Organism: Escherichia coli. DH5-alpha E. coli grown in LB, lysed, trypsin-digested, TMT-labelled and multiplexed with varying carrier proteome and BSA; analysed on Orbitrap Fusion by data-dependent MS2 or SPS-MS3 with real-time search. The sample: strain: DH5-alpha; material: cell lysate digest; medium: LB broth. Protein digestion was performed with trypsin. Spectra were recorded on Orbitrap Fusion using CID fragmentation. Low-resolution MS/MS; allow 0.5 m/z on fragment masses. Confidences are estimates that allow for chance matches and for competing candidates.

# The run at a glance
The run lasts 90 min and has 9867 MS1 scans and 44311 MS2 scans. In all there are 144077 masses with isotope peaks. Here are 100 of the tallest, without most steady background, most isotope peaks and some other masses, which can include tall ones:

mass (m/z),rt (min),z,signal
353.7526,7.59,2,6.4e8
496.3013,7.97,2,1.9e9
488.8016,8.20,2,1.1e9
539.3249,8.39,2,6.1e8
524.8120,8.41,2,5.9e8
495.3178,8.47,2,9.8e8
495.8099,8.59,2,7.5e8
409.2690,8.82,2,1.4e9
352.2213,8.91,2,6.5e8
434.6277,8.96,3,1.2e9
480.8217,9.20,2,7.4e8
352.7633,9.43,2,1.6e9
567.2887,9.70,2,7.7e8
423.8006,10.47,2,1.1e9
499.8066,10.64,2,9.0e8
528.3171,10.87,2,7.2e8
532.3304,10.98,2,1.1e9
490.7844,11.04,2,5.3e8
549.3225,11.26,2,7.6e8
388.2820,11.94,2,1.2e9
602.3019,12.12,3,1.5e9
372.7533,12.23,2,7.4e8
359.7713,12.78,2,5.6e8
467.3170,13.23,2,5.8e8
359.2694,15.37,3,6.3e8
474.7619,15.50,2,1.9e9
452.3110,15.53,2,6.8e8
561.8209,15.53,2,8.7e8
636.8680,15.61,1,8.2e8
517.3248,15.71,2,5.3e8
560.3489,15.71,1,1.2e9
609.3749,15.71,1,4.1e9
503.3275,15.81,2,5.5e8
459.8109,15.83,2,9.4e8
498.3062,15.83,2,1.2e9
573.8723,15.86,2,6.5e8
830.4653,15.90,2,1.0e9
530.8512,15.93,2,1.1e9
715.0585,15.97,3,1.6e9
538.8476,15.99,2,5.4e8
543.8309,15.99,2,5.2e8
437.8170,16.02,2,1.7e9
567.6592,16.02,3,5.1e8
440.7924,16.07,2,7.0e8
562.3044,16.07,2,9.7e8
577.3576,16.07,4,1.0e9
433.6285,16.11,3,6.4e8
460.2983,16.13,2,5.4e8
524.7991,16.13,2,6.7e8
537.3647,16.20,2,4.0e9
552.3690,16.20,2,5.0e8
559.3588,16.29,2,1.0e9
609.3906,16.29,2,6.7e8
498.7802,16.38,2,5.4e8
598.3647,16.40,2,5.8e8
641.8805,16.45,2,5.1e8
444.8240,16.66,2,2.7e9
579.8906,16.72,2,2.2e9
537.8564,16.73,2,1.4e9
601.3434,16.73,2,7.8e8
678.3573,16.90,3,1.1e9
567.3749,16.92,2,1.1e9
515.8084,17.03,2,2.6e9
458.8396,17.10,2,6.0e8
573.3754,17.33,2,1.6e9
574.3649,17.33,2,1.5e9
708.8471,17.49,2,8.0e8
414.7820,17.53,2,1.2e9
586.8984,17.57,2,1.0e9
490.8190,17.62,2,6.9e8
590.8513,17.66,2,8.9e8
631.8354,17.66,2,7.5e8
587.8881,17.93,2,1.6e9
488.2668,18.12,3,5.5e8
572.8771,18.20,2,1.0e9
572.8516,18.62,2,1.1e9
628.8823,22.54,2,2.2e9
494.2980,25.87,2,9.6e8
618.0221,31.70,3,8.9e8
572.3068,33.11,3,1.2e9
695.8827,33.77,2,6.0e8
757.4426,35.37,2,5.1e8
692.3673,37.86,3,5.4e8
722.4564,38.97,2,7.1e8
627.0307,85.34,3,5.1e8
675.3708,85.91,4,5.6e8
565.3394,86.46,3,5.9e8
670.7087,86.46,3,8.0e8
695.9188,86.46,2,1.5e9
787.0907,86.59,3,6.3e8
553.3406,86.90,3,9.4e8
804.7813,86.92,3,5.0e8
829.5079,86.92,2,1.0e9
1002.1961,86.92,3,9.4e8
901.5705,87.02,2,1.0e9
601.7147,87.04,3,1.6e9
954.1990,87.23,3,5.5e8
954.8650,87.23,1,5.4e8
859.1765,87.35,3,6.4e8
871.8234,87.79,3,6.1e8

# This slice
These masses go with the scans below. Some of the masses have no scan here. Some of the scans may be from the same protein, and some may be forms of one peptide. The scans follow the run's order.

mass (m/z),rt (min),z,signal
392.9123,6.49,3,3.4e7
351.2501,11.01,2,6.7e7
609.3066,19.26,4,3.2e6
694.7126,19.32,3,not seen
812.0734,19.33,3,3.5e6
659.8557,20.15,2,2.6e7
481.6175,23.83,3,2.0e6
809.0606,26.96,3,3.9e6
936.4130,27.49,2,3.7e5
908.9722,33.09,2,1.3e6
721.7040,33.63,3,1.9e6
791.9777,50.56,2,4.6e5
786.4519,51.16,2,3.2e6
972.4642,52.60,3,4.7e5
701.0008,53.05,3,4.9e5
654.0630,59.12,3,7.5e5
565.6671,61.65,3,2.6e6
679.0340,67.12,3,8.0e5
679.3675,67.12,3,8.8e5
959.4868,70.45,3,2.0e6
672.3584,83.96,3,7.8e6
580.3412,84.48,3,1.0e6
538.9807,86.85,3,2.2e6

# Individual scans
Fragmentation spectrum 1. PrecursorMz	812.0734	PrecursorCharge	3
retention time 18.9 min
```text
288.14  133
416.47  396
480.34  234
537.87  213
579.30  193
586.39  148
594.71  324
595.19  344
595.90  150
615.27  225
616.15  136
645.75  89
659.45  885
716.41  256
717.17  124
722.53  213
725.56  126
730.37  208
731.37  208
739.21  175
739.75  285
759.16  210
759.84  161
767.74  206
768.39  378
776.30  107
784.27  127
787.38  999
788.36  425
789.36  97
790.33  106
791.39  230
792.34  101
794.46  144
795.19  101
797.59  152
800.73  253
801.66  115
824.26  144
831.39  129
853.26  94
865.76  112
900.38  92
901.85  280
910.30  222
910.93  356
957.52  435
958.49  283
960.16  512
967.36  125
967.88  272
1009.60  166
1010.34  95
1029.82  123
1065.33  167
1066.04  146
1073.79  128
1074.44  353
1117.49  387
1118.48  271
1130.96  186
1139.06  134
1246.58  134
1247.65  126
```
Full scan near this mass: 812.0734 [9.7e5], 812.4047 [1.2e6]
Sequence: [TMT6plex]-LHVHDENNEC[Carbamidomethyl]GIGDVVEIR
Confidence in the match: confident
Ions assigned:
* 288.14 = y2
* 416.47 = b5++
* 480.34 = b2
* 537.87 = b7++
* 579.30 = b3
* 595.19 = b8++
* 615.27 = y5
* 659.45 = b9++
* 716.41 = b4
* 730.37 = y6
* 739.75 = b10++
* 767.74 = b11++
* 787.38 = y7
* 788.36 = y7 iso1
* 824.26 = b12++
* 831.39 = b5
* 900.38 = y8
* 910.30 = b14++
* 957.52 = y9
* 958.49 = y9 iso1
* 960.16 = b15++
* 1009.60 = b16++
* 1074.44 = b7 or b17++
* 1117.49 = y10
* 1118.48 = y10 iso1
* 1130.96 = b18++
* 1246.58 = y11
* 1247.65 = y11 iso1

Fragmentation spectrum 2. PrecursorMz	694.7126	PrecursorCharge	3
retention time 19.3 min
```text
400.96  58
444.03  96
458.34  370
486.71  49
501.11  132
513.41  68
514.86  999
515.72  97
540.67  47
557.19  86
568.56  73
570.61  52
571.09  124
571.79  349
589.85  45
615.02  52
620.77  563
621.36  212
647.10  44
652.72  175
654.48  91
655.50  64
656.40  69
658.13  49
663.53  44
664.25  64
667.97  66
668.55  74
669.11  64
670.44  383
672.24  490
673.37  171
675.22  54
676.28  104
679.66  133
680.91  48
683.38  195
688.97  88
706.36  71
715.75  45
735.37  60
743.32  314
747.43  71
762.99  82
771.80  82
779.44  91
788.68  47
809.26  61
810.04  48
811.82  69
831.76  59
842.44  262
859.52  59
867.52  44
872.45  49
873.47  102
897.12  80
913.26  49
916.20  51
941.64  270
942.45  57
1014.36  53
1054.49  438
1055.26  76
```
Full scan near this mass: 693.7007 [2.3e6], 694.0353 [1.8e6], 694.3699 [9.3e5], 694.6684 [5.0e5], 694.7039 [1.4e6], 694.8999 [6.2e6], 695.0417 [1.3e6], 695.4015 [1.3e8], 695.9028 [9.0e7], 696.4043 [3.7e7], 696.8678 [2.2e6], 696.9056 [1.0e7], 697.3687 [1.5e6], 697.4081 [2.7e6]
Sequence: [TMT6plex]-YAAEHNIIVVAPDTSPR
Confidence in the match: confident
Ions assigned:
* 458.34 = b6++
* 514.86 = b7++
* 557.19 = y5-H2O
* 571.79 = b8++
* 620.77 = b9++
* 664.25 = b4
* 670.44 = b10++
* 672.24 = y6
* 673.37 = y6 iso1
* 688.97 = parent-H2O+++
* 743.32 = y7
* 842.44 = y8
* 897.12 = b15-H2O++
* 1054.49 = y10

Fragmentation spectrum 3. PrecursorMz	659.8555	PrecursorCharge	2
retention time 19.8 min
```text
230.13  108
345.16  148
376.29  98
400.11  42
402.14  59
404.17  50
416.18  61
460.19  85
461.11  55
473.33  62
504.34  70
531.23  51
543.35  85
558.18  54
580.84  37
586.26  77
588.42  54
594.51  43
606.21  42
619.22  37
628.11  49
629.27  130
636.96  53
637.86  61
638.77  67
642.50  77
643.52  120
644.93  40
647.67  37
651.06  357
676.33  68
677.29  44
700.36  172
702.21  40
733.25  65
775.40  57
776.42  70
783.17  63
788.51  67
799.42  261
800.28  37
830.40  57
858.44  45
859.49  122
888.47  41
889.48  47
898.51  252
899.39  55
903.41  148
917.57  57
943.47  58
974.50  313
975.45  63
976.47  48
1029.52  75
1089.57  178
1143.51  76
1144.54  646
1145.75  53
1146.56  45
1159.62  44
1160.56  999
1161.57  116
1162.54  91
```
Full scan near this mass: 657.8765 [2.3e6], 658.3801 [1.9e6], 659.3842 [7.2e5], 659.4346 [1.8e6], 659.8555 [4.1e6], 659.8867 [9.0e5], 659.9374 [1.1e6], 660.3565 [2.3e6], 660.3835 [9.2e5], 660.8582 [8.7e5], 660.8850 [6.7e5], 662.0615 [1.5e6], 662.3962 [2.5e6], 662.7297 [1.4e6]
Sequence: [TMT6plex]-DAGLNVVMDR
Confidence in the match: confident
Ions assigned:
* 345.16 = b1
* 404.17 = y3-NH3
* 416.18 = b2
* 473.33 = b3
* 586.26 = b4
* 619.22 = y5
* 651.06 = parent-H2O++
* 700.36 = b5
* 733.25 = y6
* 799.42 = b6
* 800.28 = b6 iso1
* 898.51 = b7
* 899.39 = b7 iso1
* 903.41 = y8
* 974.50 = y9
* 975.45 = y9 iso1
* 1029.52 = b8
* 1144.54 = b9

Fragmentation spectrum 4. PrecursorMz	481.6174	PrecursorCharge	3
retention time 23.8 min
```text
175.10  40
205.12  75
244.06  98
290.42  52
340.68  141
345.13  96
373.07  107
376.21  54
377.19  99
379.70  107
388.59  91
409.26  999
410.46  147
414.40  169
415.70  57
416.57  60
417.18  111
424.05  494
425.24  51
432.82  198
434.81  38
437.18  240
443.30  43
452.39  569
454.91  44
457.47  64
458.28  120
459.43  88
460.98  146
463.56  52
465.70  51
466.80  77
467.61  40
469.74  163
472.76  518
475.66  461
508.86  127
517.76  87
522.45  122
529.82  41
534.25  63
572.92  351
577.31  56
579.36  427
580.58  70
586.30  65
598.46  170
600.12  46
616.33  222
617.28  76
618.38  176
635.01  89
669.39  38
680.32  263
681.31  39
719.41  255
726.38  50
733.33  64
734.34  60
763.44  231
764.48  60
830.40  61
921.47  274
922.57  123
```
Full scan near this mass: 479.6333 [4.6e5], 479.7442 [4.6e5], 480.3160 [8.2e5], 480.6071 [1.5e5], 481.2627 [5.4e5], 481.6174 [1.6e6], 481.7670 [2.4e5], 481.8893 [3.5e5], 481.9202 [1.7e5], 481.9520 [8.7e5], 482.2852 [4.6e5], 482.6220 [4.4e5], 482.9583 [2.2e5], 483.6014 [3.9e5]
Sequence: [TMT6plex]-ALTTFTGLPHR
Confidence in the match: confident
Ions assigned:
* 175.10 = y1
* 205.12 = y3++
* 290.42 = y5++
* 340.68 = y6++
* 409.26 = y3
* 410.46 = y3 iso1
* 414.40 = y7++ or b2
* 424.05 = b6-H2O++
* 432.82 = b6++
* 452.39 = b7-H2O++
* 475.66 = parent-H2O+++
* 508.86 = b8-H2O++
* 517.76 = b8++
* 522.45 = y4
* 579.36 = y5
* 598.46 = b4-H2O
* 616.33 = b4
* 617.28 = b4 iso1
* 635.01 = b10++
* 680.32 = y6
* 681.31 = y6 iso1
* 763.44 = b5
* 764.48 = b5 iso1
* 921.47 = b7
* 922.57 = b7 iso1

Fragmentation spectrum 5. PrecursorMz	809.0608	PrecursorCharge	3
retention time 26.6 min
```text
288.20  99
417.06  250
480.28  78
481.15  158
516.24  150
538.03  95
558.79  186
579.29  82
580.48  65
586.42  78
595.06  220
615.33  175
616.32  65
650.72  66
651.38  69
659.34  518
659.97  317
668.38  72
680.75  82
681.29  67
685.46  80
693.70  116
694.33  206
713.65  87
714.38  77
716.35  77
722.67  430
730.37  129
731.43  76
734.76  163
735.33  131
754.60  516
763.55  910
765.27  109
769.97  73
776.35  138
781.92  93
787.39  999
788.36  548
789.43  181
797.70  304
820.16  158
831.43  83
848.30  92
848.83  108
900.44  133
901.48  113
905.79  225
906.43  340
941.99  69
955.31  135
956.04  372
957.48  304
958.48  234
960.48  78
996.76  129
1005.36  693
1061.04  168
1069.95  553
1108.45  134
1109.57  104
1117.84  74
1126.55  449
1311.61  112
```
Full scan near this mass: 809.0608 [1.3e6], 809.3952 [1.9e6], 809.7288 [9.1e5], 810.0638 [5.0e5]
Relative to scan 1, the neutral mass is about 9.04 Da lighter. Shared peaks include that scan's b8++, b9++, y2, y5, y6, y7, y8 and y9. Moved by the same mass, divided by the ion's charge: scan 1's b10++ to 734.76, b11++ to 763.55, b12++ to 820.16, b14++ to 905.79, b15++ to 955.31.
Sequence: [TMT6plex]-LHVHDENNEC[Trioxidation]GIGDVVEIR
Confidence in the match: probable
Ions assigned:
* 288.20 = y2
* 417.06 = y3
* 480.28 = b2
* 516.24 = y4
* 538.03 = b7++
* 579.29 = b3
* 595.06 = b8++
* 615.33 = y5
* 616.32 = y5 iso1
* 659.34 = b9++
* 716.35 = b4
* 730.37 = y6
* 731.43 = y6 iso1
* 734.76 = b10++
* 763.55 = b11++
* 787.39 = y7
* 788.36 = y7 iso1
* 797.70 = y14++
* 820.16 = b12++
* 831.43 = b5
* 848.83 = b13++
* 900.44 = y8
* 905.79 = b14++
* 955.31 = b15++
* 957.48 = y9
* 958.48 = y9 iso1
* 960.48 = b6
* 1005.36 = b16++
* 1069.95 = b17++
* 1108.45 = y10
* 1109.57 = y10 iso1

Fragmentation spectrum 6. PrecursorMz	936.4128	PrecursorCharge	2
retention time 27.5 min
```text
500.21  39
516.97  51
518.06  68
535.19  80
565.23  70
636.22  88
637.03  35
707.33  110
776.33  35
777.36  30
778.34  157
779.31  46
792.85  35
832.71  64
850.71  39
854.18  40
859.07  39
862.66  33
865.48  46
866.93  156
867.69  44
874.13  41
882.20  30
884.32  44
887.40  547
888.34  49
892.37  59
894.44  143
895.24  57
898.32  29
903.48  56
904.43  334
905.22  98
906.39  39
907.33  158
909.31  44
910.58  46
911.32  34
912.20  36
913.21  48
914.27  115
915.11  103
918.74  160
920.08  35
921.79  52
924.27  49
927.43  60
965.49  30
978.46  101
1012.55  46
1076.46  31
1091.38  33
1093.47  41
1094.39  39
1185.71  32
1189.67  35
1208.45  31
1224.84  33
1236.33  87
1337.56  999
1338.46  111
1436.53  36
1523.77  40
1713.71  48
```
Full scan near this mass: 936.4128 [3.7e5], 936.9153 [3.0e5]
Sequence: FSNGEPFDAEAAAENFR
Confidence in the match: confident
Ions assigned:
* 518.06 = b5-NH3
* 535.19 = b5
* 565.23 = y4
* 636.22 = y5
* 637.03 = y5 iso1
* 707.33 = y6
* 778.34 = y7
* 779.31 = b7
* 894.44 = b8
* 895.24 = b8 iso1
* 907.33 = y8
* 927.43 = parent-H2O++
* 965.49 = b9
* 978.46 = y9
* 1093.47 = y10
* 1094.39 = b10
* 1208.45 = a12
* 1236.33 = b12
* 1337.56 = y12
* 1338.46 = y12 iso1
* 1436.53 = b14
* 1523.77 = y14

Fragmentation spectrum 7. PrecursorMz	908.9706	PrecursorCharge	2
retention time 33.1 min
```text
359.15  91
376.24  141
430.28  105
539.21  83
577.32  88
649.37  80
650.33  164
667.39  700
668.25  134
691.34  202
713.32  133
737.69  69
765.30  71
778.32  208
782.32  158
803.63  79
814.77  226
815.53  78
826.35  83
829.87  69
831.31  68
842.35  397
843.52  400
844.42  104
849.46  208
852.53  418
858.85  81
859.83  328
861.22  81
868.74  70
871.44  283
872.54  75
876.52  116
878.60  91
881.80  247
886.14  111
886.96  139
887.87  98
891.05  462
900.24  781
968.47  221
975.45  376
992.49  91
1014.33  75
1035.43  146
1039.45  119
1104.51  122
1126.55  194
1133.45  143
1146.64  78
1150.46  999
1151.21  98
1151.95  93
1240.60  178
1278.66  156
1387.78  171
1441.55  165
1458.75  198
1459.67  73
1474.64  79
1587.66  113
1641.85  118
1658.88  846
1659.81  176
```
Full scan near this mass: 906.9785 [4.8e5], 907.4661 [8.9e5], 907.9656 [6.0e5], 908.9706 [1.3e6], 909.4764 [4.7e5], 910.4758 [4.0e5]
Sequence: [TMT6plex]-EAFNSAWDQYK[TMT6plex]
Confidence in the match: confident
Ions assigned:
* 359.15 = b1
* 376.24 = y1
* 430.28 = b2
* 539.21 = y2
* 577.32 = b3
* 649.37 = y3-H2O
* 650.33 = y3-NH3
* 667.39 = y3
* 668.25 = y3 iso1
* 691.34 = b4
* 765.30 = y4-NH3
* 778.32 = b5
* 782.32 = y4
* 831.31 = b6-H2O
* 849.46 = b6
* 900.24 = parent-H2O++
* 968.47 = y5
* 1035.43 = b7
* 1039.45 = y6
* 1126.55 = y7
* 1133.45 = b8-NH3
* 1150.46 = b8
* 1240.60 = y8
* 1278.66 = b9
* 1387.78 = y9
* 1441.55 = b10
* 1458.75 = y10
* 1459.67 = y10 iso1

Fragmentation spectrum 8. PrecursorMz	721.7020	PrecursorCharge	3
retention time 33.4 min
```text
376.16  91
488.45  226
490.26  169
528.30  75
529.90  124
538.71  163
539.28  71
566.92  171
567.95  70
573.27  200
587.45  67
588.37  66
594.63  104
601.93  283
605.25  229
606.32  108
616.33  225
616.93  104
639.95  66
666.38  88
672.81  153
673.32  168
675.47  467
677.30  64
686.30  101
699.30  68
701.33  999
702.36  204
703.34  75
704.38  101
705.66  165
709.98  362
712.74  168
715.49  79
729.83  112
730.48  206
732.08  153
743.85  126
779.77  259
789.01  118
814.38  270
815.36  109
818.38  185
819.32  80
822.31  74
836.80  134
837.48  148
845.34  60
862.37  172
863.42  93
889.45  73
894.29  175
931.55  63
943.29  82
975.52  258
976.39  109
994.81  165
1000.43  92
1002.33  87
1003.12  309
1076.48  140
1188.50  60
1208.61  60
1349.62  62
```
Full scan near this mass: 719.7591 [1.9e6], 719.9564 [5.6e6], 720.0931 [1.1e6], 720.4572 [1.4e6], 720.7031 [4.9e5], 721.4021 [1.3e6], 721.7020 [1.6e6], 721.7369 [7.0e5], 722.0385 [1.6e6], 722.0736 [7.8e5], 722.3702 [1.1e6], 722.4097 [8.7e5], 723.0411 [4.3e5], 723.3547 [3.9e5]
Sequence: [TMT6plex]-NAIGNYITSGELPDENAR
Confidence in the match: confident
Ions assigned:
* 528.30 = b3
* 573.27 = b9-H2O++
* 594.63 = y11++
* 601.93 = b10-H2O++
* 666.38 = b11-H2O++
* 675.47 = b11++
* 699.30 = b5
* 701.33 = y6
* 702.36 = y6 iso1
* 732.08 = b12++
* 814.38 = y7
* 815.36 = y7 iso1
* 818.38 = y15++
* 845.34 = b6-NH3
* 862.37 = b6
* 863.42 = b6 iso1
* 943.29 = y8
* 975.52 = b7
* 976.39 = b7 iso1
* 1000.43 = y9
* 1076.48 = b8
* 1188.50 = y11
* 1349.62 = b11

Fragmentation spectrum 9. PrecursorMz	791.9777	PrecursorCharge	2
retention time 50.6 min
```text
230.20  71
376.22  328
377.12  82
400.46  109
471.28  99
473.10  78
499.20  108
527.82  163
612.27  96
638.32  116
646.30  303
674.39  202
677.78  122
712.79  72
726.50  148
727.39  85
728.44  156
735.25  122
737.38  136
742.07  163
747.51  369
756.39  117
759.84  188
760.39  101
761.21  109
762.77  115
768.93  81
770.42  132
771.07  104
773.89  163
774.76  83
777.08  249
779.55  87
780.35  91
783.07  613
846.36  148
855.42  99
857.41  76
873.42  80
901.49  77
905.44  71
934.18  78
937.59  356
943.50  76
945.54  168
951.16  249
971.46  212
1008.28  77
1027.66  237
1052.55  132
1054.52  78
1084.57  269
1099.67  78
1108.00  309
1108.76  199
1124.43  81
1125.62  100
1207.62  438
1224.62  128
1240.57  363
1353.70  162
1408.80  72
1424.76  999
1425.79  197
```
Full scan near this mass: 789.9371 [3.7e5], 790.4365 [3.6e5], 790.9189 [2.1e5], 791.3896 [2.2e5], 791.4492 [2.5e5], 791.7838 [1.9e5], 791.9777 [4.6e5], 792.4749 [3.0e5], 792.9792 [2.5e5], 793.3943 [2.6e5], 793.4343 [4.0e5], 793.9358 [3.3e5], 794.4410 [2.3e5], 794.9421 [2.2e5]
Sequence: [TMT6plex]-LGVINEQAAVLAR
Confidence in the match: confident
Ions assigned:
* 471.28 = a3
* 499.20 = b3
* 726.50 = b5
* 727.39 = b5 iso1
* 728.44 = y7
* 783.07 = parent-H2O++
* 855.42 = b6
* 857.41 = y8
* 971.46 = y9
* 1054.52 = b8
* 1084.57 = y10
* 1125.62 = b9
* 1207.62 = b10-NH3
* 1224.62 = b10
* 1240.57 = y12
* 1408.80 = b12

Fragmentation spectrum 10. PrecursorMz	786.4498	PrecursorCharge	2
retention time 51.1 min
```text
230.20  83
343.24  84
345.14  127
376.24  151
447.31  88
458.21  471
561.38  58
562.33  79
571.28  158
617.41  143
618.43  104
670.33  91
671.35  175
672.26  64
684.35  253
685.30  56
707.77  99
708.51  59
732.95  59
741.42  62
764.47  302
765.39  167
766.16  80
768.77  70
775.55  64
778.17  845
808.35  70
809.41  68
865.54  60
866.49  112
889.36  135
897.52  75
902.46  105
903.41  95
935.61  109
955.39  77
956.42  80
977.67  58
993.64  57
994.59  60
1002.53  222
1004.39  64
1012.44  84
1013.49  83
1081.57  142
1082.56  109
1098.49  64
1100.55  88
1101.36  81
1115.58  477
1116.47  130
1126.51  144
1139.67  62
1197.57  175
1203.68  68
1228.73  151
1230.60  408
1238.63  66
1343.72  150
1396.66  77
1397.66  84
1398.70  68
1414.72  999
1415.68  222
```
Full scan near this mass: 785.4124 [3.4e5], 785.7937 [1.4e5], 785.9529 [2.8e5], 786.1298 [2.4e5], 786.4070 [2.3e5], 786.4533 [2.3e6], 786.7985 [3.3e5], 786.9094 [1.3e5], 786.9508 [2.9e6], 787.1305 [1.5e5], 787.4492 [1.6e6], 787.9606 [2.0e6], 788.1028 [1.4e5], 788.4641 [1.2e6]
Sequence: [TMT6plex]-DFSQTFGLAK[TMT6plex]
Confidence in the match: confident
Ions assigned:
* 345.14 = b1
* 376.24 = y1
* 447.31 = y2
* 561.38 = b3-H2O
* 562.33 = b3-NH3
* 617.41 = y4
* 764.47 = y5
* 765.39 = y5 iso1
* 808.35 = b5
* 865.54 = y6
* 955.39 = b6
* 993.64 = y7
* 994.59 = b7-H2O
* 1012.44 = b7

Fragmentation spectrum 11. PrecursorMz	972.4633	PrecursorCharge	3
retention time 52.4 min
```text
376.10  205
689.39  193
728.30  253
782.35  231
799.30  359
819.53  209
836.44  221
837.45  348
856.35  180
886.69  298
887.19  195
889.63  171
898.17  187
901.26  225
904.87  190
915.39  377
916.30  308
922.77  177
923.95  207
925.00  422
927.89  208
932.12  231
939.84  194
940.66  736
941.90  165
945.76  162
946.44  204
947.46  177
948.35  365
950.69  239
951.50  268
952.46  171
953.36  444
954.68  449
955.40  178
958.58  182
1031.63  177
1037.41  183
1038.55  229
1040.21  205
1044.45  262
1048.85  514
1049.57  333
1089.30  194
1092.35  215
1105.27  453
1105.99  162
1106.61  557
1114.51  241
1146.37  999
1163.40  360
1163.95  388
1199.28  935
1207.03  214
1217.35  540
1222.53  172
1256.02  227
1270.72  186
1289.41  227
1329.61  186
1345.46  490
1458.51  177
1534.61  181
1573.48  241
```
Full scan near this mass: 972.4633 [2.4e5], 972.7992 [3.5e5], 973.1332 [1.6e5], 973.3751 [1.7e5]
Sequence: unassigned

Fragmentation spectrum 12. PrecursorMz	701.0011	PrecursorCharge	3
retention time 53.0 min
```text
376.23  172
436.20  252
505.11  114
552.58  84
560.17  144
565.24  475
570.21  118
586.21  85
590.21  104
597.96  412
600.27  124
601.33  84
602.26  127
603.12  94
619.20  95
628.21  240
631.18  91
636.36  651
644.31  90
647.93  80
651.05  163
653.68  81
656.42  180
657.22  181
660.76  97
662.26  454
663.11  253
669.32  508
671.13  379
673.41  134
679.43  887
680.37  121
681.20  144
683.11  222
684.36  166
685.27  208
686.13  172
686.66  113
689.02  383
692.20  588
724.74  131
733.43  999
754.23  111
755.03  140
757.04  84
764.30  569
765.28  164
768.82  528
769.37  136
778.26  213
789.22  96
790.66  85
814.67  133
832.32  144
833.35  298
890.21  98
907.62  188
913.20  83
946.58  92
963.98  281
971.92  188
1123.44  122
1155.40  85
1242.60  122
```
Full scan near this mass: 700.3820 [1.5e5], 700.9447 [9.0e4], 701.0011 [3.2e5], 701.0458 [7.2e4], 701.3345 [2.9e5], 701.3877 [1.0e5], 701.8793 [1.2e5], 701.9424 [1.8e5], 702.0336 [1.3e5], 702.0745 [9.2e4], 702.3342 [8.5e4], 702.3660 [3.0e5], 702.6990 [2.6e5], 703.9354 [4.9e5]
Relative to scan 6, this peptide measures about 229.17 Da heavier. The peaks in common include that scan's y4, y5 and y7. Moved by the same mass: that scan's b5 to 764.30, b8 to 1123.44.
Sequence: [TMT6plex]-FSNGEPFDAEAAAENFR
Confidence in the match: confident
Ions assigned:
* 436.20 = y3
* 565.24 = y4
* 597.96 = b9++
* 636.36 = y5
* 662.26 = b10++
* 669.32 = y12++
* 689.02 = b11-H2O++
* 733.43 = b12++
* 764.30 = b5
* 765.28 = b5 iso1
* 768.82 = b13++
* 778.26 = y7
* 833.35 = b14++ or a6
* 963.98 = b16++
* 1123.44 = b8

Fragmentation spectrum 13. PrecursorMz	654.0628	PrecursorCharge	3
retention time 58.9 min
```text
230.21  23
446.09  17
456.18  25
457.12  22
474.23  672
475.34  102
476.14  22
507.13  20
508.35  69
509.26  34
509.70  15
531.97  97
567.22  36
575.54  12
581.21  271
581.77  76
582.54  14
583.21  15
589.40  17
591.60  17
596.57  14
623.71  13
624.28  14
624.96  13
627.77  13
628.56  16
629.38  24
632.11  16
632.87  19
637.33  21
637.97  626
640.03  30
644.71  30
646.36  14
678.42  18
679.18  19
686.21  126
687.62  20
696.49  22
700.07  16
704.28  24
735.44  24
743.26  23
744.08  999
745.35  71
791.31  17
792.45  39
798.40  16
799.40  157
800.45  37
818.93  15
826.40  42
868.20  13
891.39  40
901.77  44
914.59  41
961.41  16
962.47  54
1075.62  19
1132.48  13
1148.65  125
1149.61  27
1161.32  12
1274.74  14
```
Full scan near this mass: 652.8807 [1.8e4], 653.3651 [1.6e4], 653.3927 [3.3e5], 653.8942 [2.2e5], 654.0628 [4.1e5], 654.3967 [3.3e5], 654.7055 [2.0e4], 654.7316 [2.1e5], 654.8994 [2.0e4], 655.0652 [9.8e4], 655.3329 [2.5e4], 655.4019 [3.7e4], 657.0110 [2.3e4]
Sequence: [TMT6plex]-K[TMT6plex]ITFNVIPDPTTR
Confidence in the match: confident
Ions assigned:
* 456.18 = y4-H2O
* 474.23 = y4
* 475.34 = y4 iso1
* 531.97 = b5++
* 581.21 = b6++
* 637.97 = b7++
* 686.21 = y6
* 687.62 = y12++
* 744.08 = b9++
* 792.45 = b10++
* 799.40 = y7
* 800.45 = y7 iso1

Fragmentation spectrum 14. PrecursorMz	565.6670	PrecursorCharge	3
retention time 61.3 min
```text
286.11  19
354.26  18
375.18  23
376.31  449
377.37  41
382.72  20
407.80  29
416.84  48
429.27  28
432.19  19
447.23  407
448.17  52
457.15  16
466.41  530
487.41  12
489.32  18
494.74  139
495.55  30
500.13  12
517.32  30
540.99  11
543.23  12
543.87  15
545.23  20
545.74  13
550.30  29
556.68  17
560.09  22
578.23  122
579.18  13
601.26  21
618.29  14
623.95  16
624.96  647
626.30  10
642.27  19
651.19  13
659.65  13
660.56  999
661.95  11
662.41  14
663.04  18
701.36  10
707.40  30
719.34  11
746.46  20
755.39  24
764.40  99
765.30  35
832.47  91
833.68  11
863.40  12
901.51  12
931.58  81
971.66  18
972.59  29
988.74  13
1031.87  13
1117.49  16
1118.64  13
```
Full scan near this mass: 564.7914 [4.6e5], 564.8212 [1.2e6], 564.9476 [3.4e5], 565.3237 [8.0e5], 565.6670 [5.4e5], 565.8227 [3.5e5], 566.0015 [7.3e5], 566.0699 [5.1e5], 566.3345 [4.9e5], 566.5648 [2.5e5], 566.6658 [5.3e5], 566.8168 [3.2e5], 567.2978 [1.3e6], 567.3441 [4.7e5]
Sequence: [TMT6plex]-STVTTLVGEMAK[TMT6plex]
Confidence in the match: confident
Ions assigned:
* 376.31 = y1
* 377.37 = y1 iso1
* 407.80 = b6-H2O++
* 416.84 = b6++
* 429.27 = y2-H2O
* 447.23 = y2
* 448.17 = y2 iso1
* 466.41 = b7++
* 494.74 = b8++
* 517.32 = b3
* 550.30 = b9-H2O++
* 578.23 = y3
* 579.18 = y3 iso1
* 624.96 = b10++
* 660.56 = b11++
* 707.40 = y4
* 746.46 = y5-H2O
* 764.40 = y5
* 765.30 = y5 iso1
* 832.47 = b6
* 931.58 = b7

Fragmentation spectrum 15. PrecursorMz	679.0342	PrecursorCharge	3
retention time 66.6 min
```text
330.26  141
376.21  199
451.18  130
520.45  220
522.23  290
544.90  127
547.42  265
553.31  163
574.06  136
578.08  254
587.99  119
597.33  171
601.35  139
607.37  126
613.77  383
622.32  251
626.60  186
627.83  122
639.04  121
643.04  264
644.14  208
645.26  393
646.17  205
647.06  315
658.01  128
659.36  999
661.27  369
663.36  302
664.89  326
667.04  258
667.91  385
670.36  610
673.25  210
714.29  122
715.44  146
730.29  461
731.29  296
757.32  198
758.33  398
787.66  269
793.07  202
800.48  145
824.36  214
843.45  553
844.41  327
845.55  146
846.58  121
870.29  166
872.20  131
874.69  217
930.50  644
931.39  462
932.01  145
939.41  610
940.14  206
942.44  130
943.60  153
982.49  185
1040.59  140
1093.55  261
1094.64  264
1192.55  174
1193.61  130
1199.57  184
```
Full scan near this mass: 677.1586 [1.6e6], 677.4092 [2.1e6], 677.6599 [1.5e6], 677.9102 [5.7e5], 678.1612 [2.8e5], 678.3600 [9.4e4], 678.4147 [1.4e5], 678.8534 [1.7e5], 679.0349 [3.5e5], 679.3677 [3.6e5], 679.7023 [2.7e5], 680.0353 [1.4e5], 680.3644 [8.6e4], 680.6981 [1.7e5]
Sequence: [TMT6plex]-ESQAIGDYVLAHAYLR
Confidence in the match: confident
Ions assigned:
* 330.26 = y5++
* 451.18 = y3
* 522.23 = y4
* 547.42 = b8++
* 553.31 = y9++
* 587.99 = b9-H2O++
* 645.26 = b4
* 646.17 = b4 iso1
* 659.36 = y5
* 673.25 = parent-H2O+++
* 730.29 = y6
* 757.32 = b12++
* 758.33 = b5
* 793.07 = b13++
* 843.45 = y7
* 844.41 = y7 iso1
* 874.69 = b14++
* 930.50 = b7
* 931.39 = b7 iso1
* 942.44 = y8
* 1093.55 = b8
* 1192.55 = b9
* 1193.61 = b9 iso1

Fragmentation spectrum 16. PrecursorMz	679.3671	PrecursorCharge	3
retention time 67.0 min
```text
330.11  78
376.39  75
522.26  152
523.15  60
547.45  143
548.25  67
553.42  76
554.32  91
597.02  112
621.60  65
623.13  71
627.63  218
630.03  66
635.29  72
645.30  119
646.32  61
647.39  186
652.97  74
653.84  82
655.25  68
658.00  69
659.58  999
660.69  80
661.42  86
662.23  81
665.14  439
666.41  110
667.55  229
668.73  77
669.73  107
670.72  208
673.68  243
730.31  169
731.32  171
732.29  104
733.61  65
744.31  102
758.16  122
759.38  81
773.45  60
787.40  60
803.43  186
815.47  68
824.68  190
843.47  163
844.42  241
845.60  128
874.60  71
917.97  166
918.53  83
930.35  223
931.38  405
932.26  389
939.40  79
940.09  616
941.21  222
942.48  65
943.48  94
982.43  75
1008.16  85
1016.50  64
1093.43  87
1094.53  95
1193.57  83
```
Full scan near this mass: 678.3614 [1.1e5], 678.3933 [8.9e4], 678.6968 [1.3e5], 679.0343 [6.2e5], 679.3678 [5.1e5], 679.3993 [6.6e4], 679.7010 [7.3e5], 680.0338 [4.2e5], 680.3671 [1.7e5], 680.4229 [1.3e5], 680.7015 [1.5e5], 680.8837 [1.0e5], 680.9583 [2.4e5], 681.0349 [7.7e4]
Sequence: [TMT6plex]-ESQAIGDYVLAHAYLR selected as M+1
Confidence in the match: likely
Alternative assignments: [TMT6plex]-ESQ[Deamidated]AIGDYVLAHAYLR (unlikely)
Deamidation and a 13C precursor both add about 1 Da.
Ions assigned (first sequence):
* 330.11 = y5++
* 522.26 = y4
* 523.15 = y4 iso1
* 547.45 = b8++
* 553.42 = y9++
* 597.02 = b9++
* 645.30 = b4
* 646.32 = b4 iso1
* 653.84 = b10++
* 659.58 = y5
* 660.69 = y5 iso1
* 730.31 = y6
* 731.32 = y13++
* 815.47 = b6
* 843.47 = y7
* 874.60 = b14++
* 930.35 = b7
* 931.38 = b15++
* 942.48 = y8
* 1093.43 = b8

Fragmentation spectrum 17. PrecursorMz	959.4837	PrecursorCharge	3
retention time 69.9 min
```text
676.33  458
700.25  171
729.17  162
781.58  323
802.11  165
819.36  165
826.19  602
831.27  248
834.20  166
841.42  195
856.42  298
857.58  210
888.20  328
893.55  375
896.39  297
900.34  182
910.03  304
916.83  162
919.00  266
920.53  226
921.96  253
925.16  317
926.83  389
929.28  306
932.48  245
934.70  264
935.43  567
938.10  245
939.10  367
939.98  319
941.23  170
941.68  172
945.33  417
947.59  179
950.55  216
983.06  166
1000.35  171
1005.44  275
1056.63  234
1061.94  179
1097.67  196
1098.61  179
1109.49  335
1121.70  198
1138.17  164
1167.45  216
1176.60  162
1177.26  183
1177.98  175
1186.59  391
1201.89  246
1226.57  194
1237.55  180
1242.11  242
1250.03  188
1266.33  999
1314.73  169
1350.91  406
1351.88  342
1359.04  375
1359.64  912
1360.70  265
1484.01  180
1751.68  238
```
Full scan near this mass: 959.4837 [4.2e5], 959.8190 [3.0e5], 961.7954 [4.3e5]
Sequence: not identified

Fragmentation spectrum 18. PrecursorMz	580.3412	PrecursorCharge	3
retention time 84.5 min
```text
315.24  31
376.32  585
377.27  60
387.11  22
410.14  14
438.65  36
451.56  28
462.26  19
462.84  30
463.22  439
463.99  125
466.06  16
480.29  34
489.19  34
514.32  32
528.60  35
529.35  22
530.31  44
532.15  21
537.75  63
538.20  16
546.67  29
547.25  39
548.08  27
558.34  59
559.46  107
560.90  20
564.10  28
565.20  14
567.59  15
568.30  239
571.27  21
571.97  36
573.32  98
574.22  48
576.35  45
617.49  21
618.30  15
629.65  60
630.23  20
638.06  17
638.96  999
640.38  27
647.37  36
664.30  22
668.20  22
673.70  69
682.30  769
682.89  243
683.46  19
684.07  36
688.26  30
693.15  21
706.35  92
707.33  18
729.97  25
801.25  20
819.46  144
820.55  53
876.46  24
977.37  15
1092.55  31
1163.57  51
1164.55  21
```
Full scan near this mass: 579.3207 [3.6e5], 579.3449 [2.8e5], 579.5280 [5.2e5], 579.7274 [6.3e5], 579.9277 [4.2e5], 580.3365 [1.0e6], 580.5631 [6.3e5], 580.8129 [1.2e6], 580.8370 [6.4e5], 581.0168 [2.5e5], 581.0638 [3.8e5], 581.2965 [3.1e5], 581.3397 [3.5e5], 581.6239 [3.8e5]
Sequence: [TMT6plex]-ELSFIGTDALSK[TMT6plex]
Confidence in the match: confident
Ions assigned:
* 376.32 = y1
* 377.27 = y1 iso1
* 463.22 = y2
* 537.75 = b8-H2O++
* 558.34 = y3-H2O
* 559.46 = b3 or y3-NH3
* 573.32 = b9-H2O++
* 576.35 = y3
* 638.96 = b10++
* 647.37 = y4
* 682.30 = b11++
* 706.35 = b4
* 707.33 = b4 iso1
* 819.46 = b5
* 820.55 = b5 iso1
* 876.46 = b6
* 1092.55 = b8
* 1163.57 = b9
* 1164.55 = b9 iso1

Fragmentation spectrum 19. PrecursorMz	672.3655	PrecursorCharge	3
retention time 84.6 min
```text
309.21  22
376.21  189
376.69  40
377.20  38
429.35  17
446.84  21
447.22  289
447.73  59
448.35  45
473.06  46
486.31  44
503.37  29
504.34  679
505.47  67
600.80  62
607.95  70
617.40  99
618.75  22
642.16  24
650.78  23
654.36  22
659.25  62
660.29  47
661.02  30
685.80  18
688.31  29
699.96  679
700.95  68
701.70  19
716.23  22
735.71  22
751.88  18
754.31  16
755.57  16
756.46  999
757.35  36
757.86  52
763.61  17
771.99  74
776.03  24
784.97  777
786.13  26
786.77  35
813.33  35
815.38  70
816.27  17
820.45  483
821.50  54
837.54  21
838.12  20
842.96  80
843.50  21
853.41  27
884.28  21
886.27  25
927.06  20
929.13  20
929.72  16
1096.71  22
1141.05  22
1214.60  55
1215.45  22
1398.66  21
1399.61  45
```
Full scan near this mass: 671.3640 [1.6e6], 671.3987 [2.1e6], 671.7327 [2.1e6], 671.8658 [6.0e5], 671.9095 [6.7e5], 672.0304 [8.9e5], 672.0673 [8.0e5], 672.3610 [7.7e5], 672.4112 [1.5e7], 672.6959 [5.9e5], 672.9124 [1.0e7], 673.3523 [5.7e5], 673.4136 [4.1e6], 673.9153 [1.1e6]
Sequence: NSEAAWGVAQEAIAIGAK[TMT6plex]
Confidence in the match: confident
Ions assigned:
* 309.21 = y4++
* 376.21 = y1
* 447.22 = y2
* 473.06 = b5
* 486.31 = y3-H2O
* 504.34 = y3
* 505.47 = y3 iso1
* 600.80 = y10++
* 607.95 = b12++
* 617.40 = y4
* 659.25 = b6
* 699.96 = b14++
* 716.23 = b7
* 756.46 = b15++
* 771.99 = y13++
* 784.97 = b16++
* 815.38 = b8
* 816.27 = b8 iso1
* 820.45 = b17++
* 842.96 = y15++
* 886.27 = b9
* 1214.60 = b12
* 1215.45 = b12 iso1
* 1398.66 = b14

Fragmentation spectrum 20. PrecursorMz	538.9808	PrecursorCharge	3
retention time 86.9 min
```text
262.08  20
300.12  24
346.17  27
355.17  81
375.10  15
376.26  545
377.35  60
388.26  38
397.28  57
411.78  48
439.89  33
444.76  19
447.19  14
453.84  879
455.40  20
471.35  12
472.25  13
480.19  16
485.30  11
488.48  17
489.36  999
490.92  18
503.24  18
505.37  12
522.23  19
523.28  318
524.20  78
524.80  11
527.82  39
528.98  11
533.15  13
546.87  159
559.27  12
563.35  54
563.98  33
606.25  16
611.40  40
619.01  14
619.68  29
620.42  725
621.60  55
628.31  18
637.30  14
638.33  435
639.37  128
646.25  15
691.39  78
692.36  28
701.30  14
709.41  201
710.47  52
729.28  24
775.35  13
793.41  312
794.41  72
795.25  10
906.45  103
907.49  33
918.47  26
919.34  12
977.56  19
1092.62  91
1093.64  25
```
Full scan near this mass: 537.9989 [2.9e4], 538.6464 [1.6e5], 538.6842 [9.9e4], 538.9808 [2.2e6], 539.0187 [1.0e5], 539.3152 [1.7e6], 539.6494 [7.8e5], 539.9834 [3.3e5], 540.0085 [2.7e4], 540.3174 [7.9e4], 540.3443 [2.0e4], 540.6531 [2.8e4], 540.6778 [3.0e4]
Sequence: [TMT6plex]-YSASALRFN[Deamidated]LSR
Confidence in the match: probable
Ions assigned:
* 355.17 = b5++
* 388.26 = y6-H2O++
* 397.28 = y6++
* 411.78 = b6++
* 453.84 = y7++
* 489.36 = y8++
* 523.28 = a3
* 563.35 = b8++
* 638.33 = b4
* 639.37 = b4 iso1
* 691.39 = b5-H2O
* 692.36 = b5-H2O iso1
* 709.41 = b5
* 710.47 = b5 iso1
* 793.41 = y6
* 794.41 = y6 iso1
* 906.45 = y7
* 907.49 = y7 iso1

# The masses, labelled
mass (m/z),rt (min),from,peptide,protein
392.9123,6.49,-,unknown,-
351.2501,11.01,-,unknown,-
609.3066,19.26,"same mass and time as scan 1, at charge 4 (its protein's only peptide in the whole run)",[TMT6plex]-LHVHDENNEC[Carbamidomethyl]GIGDVVEIR,rpsQ (rests on one peptide)
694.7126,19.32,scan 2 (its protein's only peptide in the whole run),[TMT6plex]-YAAEHNIIVVAPDTSPR,frmB (rests on one peptide)
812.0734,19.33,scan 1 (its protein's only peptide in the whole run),[TMT6plex]-LHVHDENNEC[Carbamidomethyl]GIGDVVEIR,rpsQ (rests on one peptide)
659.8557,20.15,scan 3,[TMT6plex]-DAGLNVVMDR,yccU
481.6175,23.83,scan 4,[TMT6plex]-ALTTFTGLPHR,murD
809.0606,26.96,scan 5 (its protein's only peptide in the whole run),[TMT6plex]-LHVHDENNEC[Trioxidation]GIGDVVEIR,rpsQ (rests on one peptide)
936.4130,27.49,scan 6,FSNGEPFDAEAAAENFR,nikA
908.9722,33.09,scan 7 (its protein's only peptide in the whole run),[TMT6plex]-EAFNSAWDQYK[TMT6plex],chaB (rests on one peptide)
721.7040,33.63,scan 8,[TMT6plex]-NAIGNYITSGELPDENAR,amn
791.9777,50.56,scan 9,[TMT6plex]-LGVINEQAAVLAR,yccU
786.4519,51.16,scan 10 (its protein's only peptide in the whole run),[TMT6plex]-DFSQTFGLAK[TMT6plex],yhcO (rests on one peptide)
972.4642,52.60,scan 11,unknown,-
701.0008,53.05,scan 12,[TMT6plex]-FSNGEPFDAEAAAENFR,nikA
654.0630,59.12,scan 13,[TMT6plex]-K[TMT6plex]ITFNVIPDPTTR,nikA
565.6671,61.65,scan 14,[TMT6plex]-STVTTLVGEMAK[TMT6plex],murD
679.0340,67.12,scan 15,[TMT6plex]-ESQAIGDYVLAHAYLR,amn
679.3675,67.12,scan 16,[TMT6plex]-ESQAIGDYVLAHAYLR selected as M+1 (uncertain),amn
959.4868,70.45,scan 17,unknown,-
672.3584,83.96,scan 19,NSEAAWGVAQEAIAIGAK[TMT6plex],yccU
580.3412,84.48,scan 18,[TMT6plex]-ELSFIGTDALSK[TMT6plex],nikA
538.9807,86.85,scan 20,[TMT6plex]-YSASALRFN[Deamidated]LSR,amn

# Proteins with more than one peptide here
- Scans 3, 9 and 19: 3 peptides of Uncharacterized protein YccU (yccU, P75874). These scans cover residues 79-96 and 102-124 of its 137 residues.
- Scans 4 and 14: 2 peptides of UDP-N-acetylmuramoylalanine--D-glutamate ligase (murD, P14900). These scans cover residues 117-128 and 293-303 of its 438 residues.
- Scans 6, 12, 13 and 18: 3 peptides of Nickel-binding periplasmic protein (nikA, P33590). These scans cover residues 95-111, 215-227 and 365-376 of its 524 residues.
- Scans 8, 15, 16 and 20: 3 peptides of AMP nucleosidase (amn, P0AE13). These scans cover residues 30-47, 311-326 and 387-398 of its 484 residues.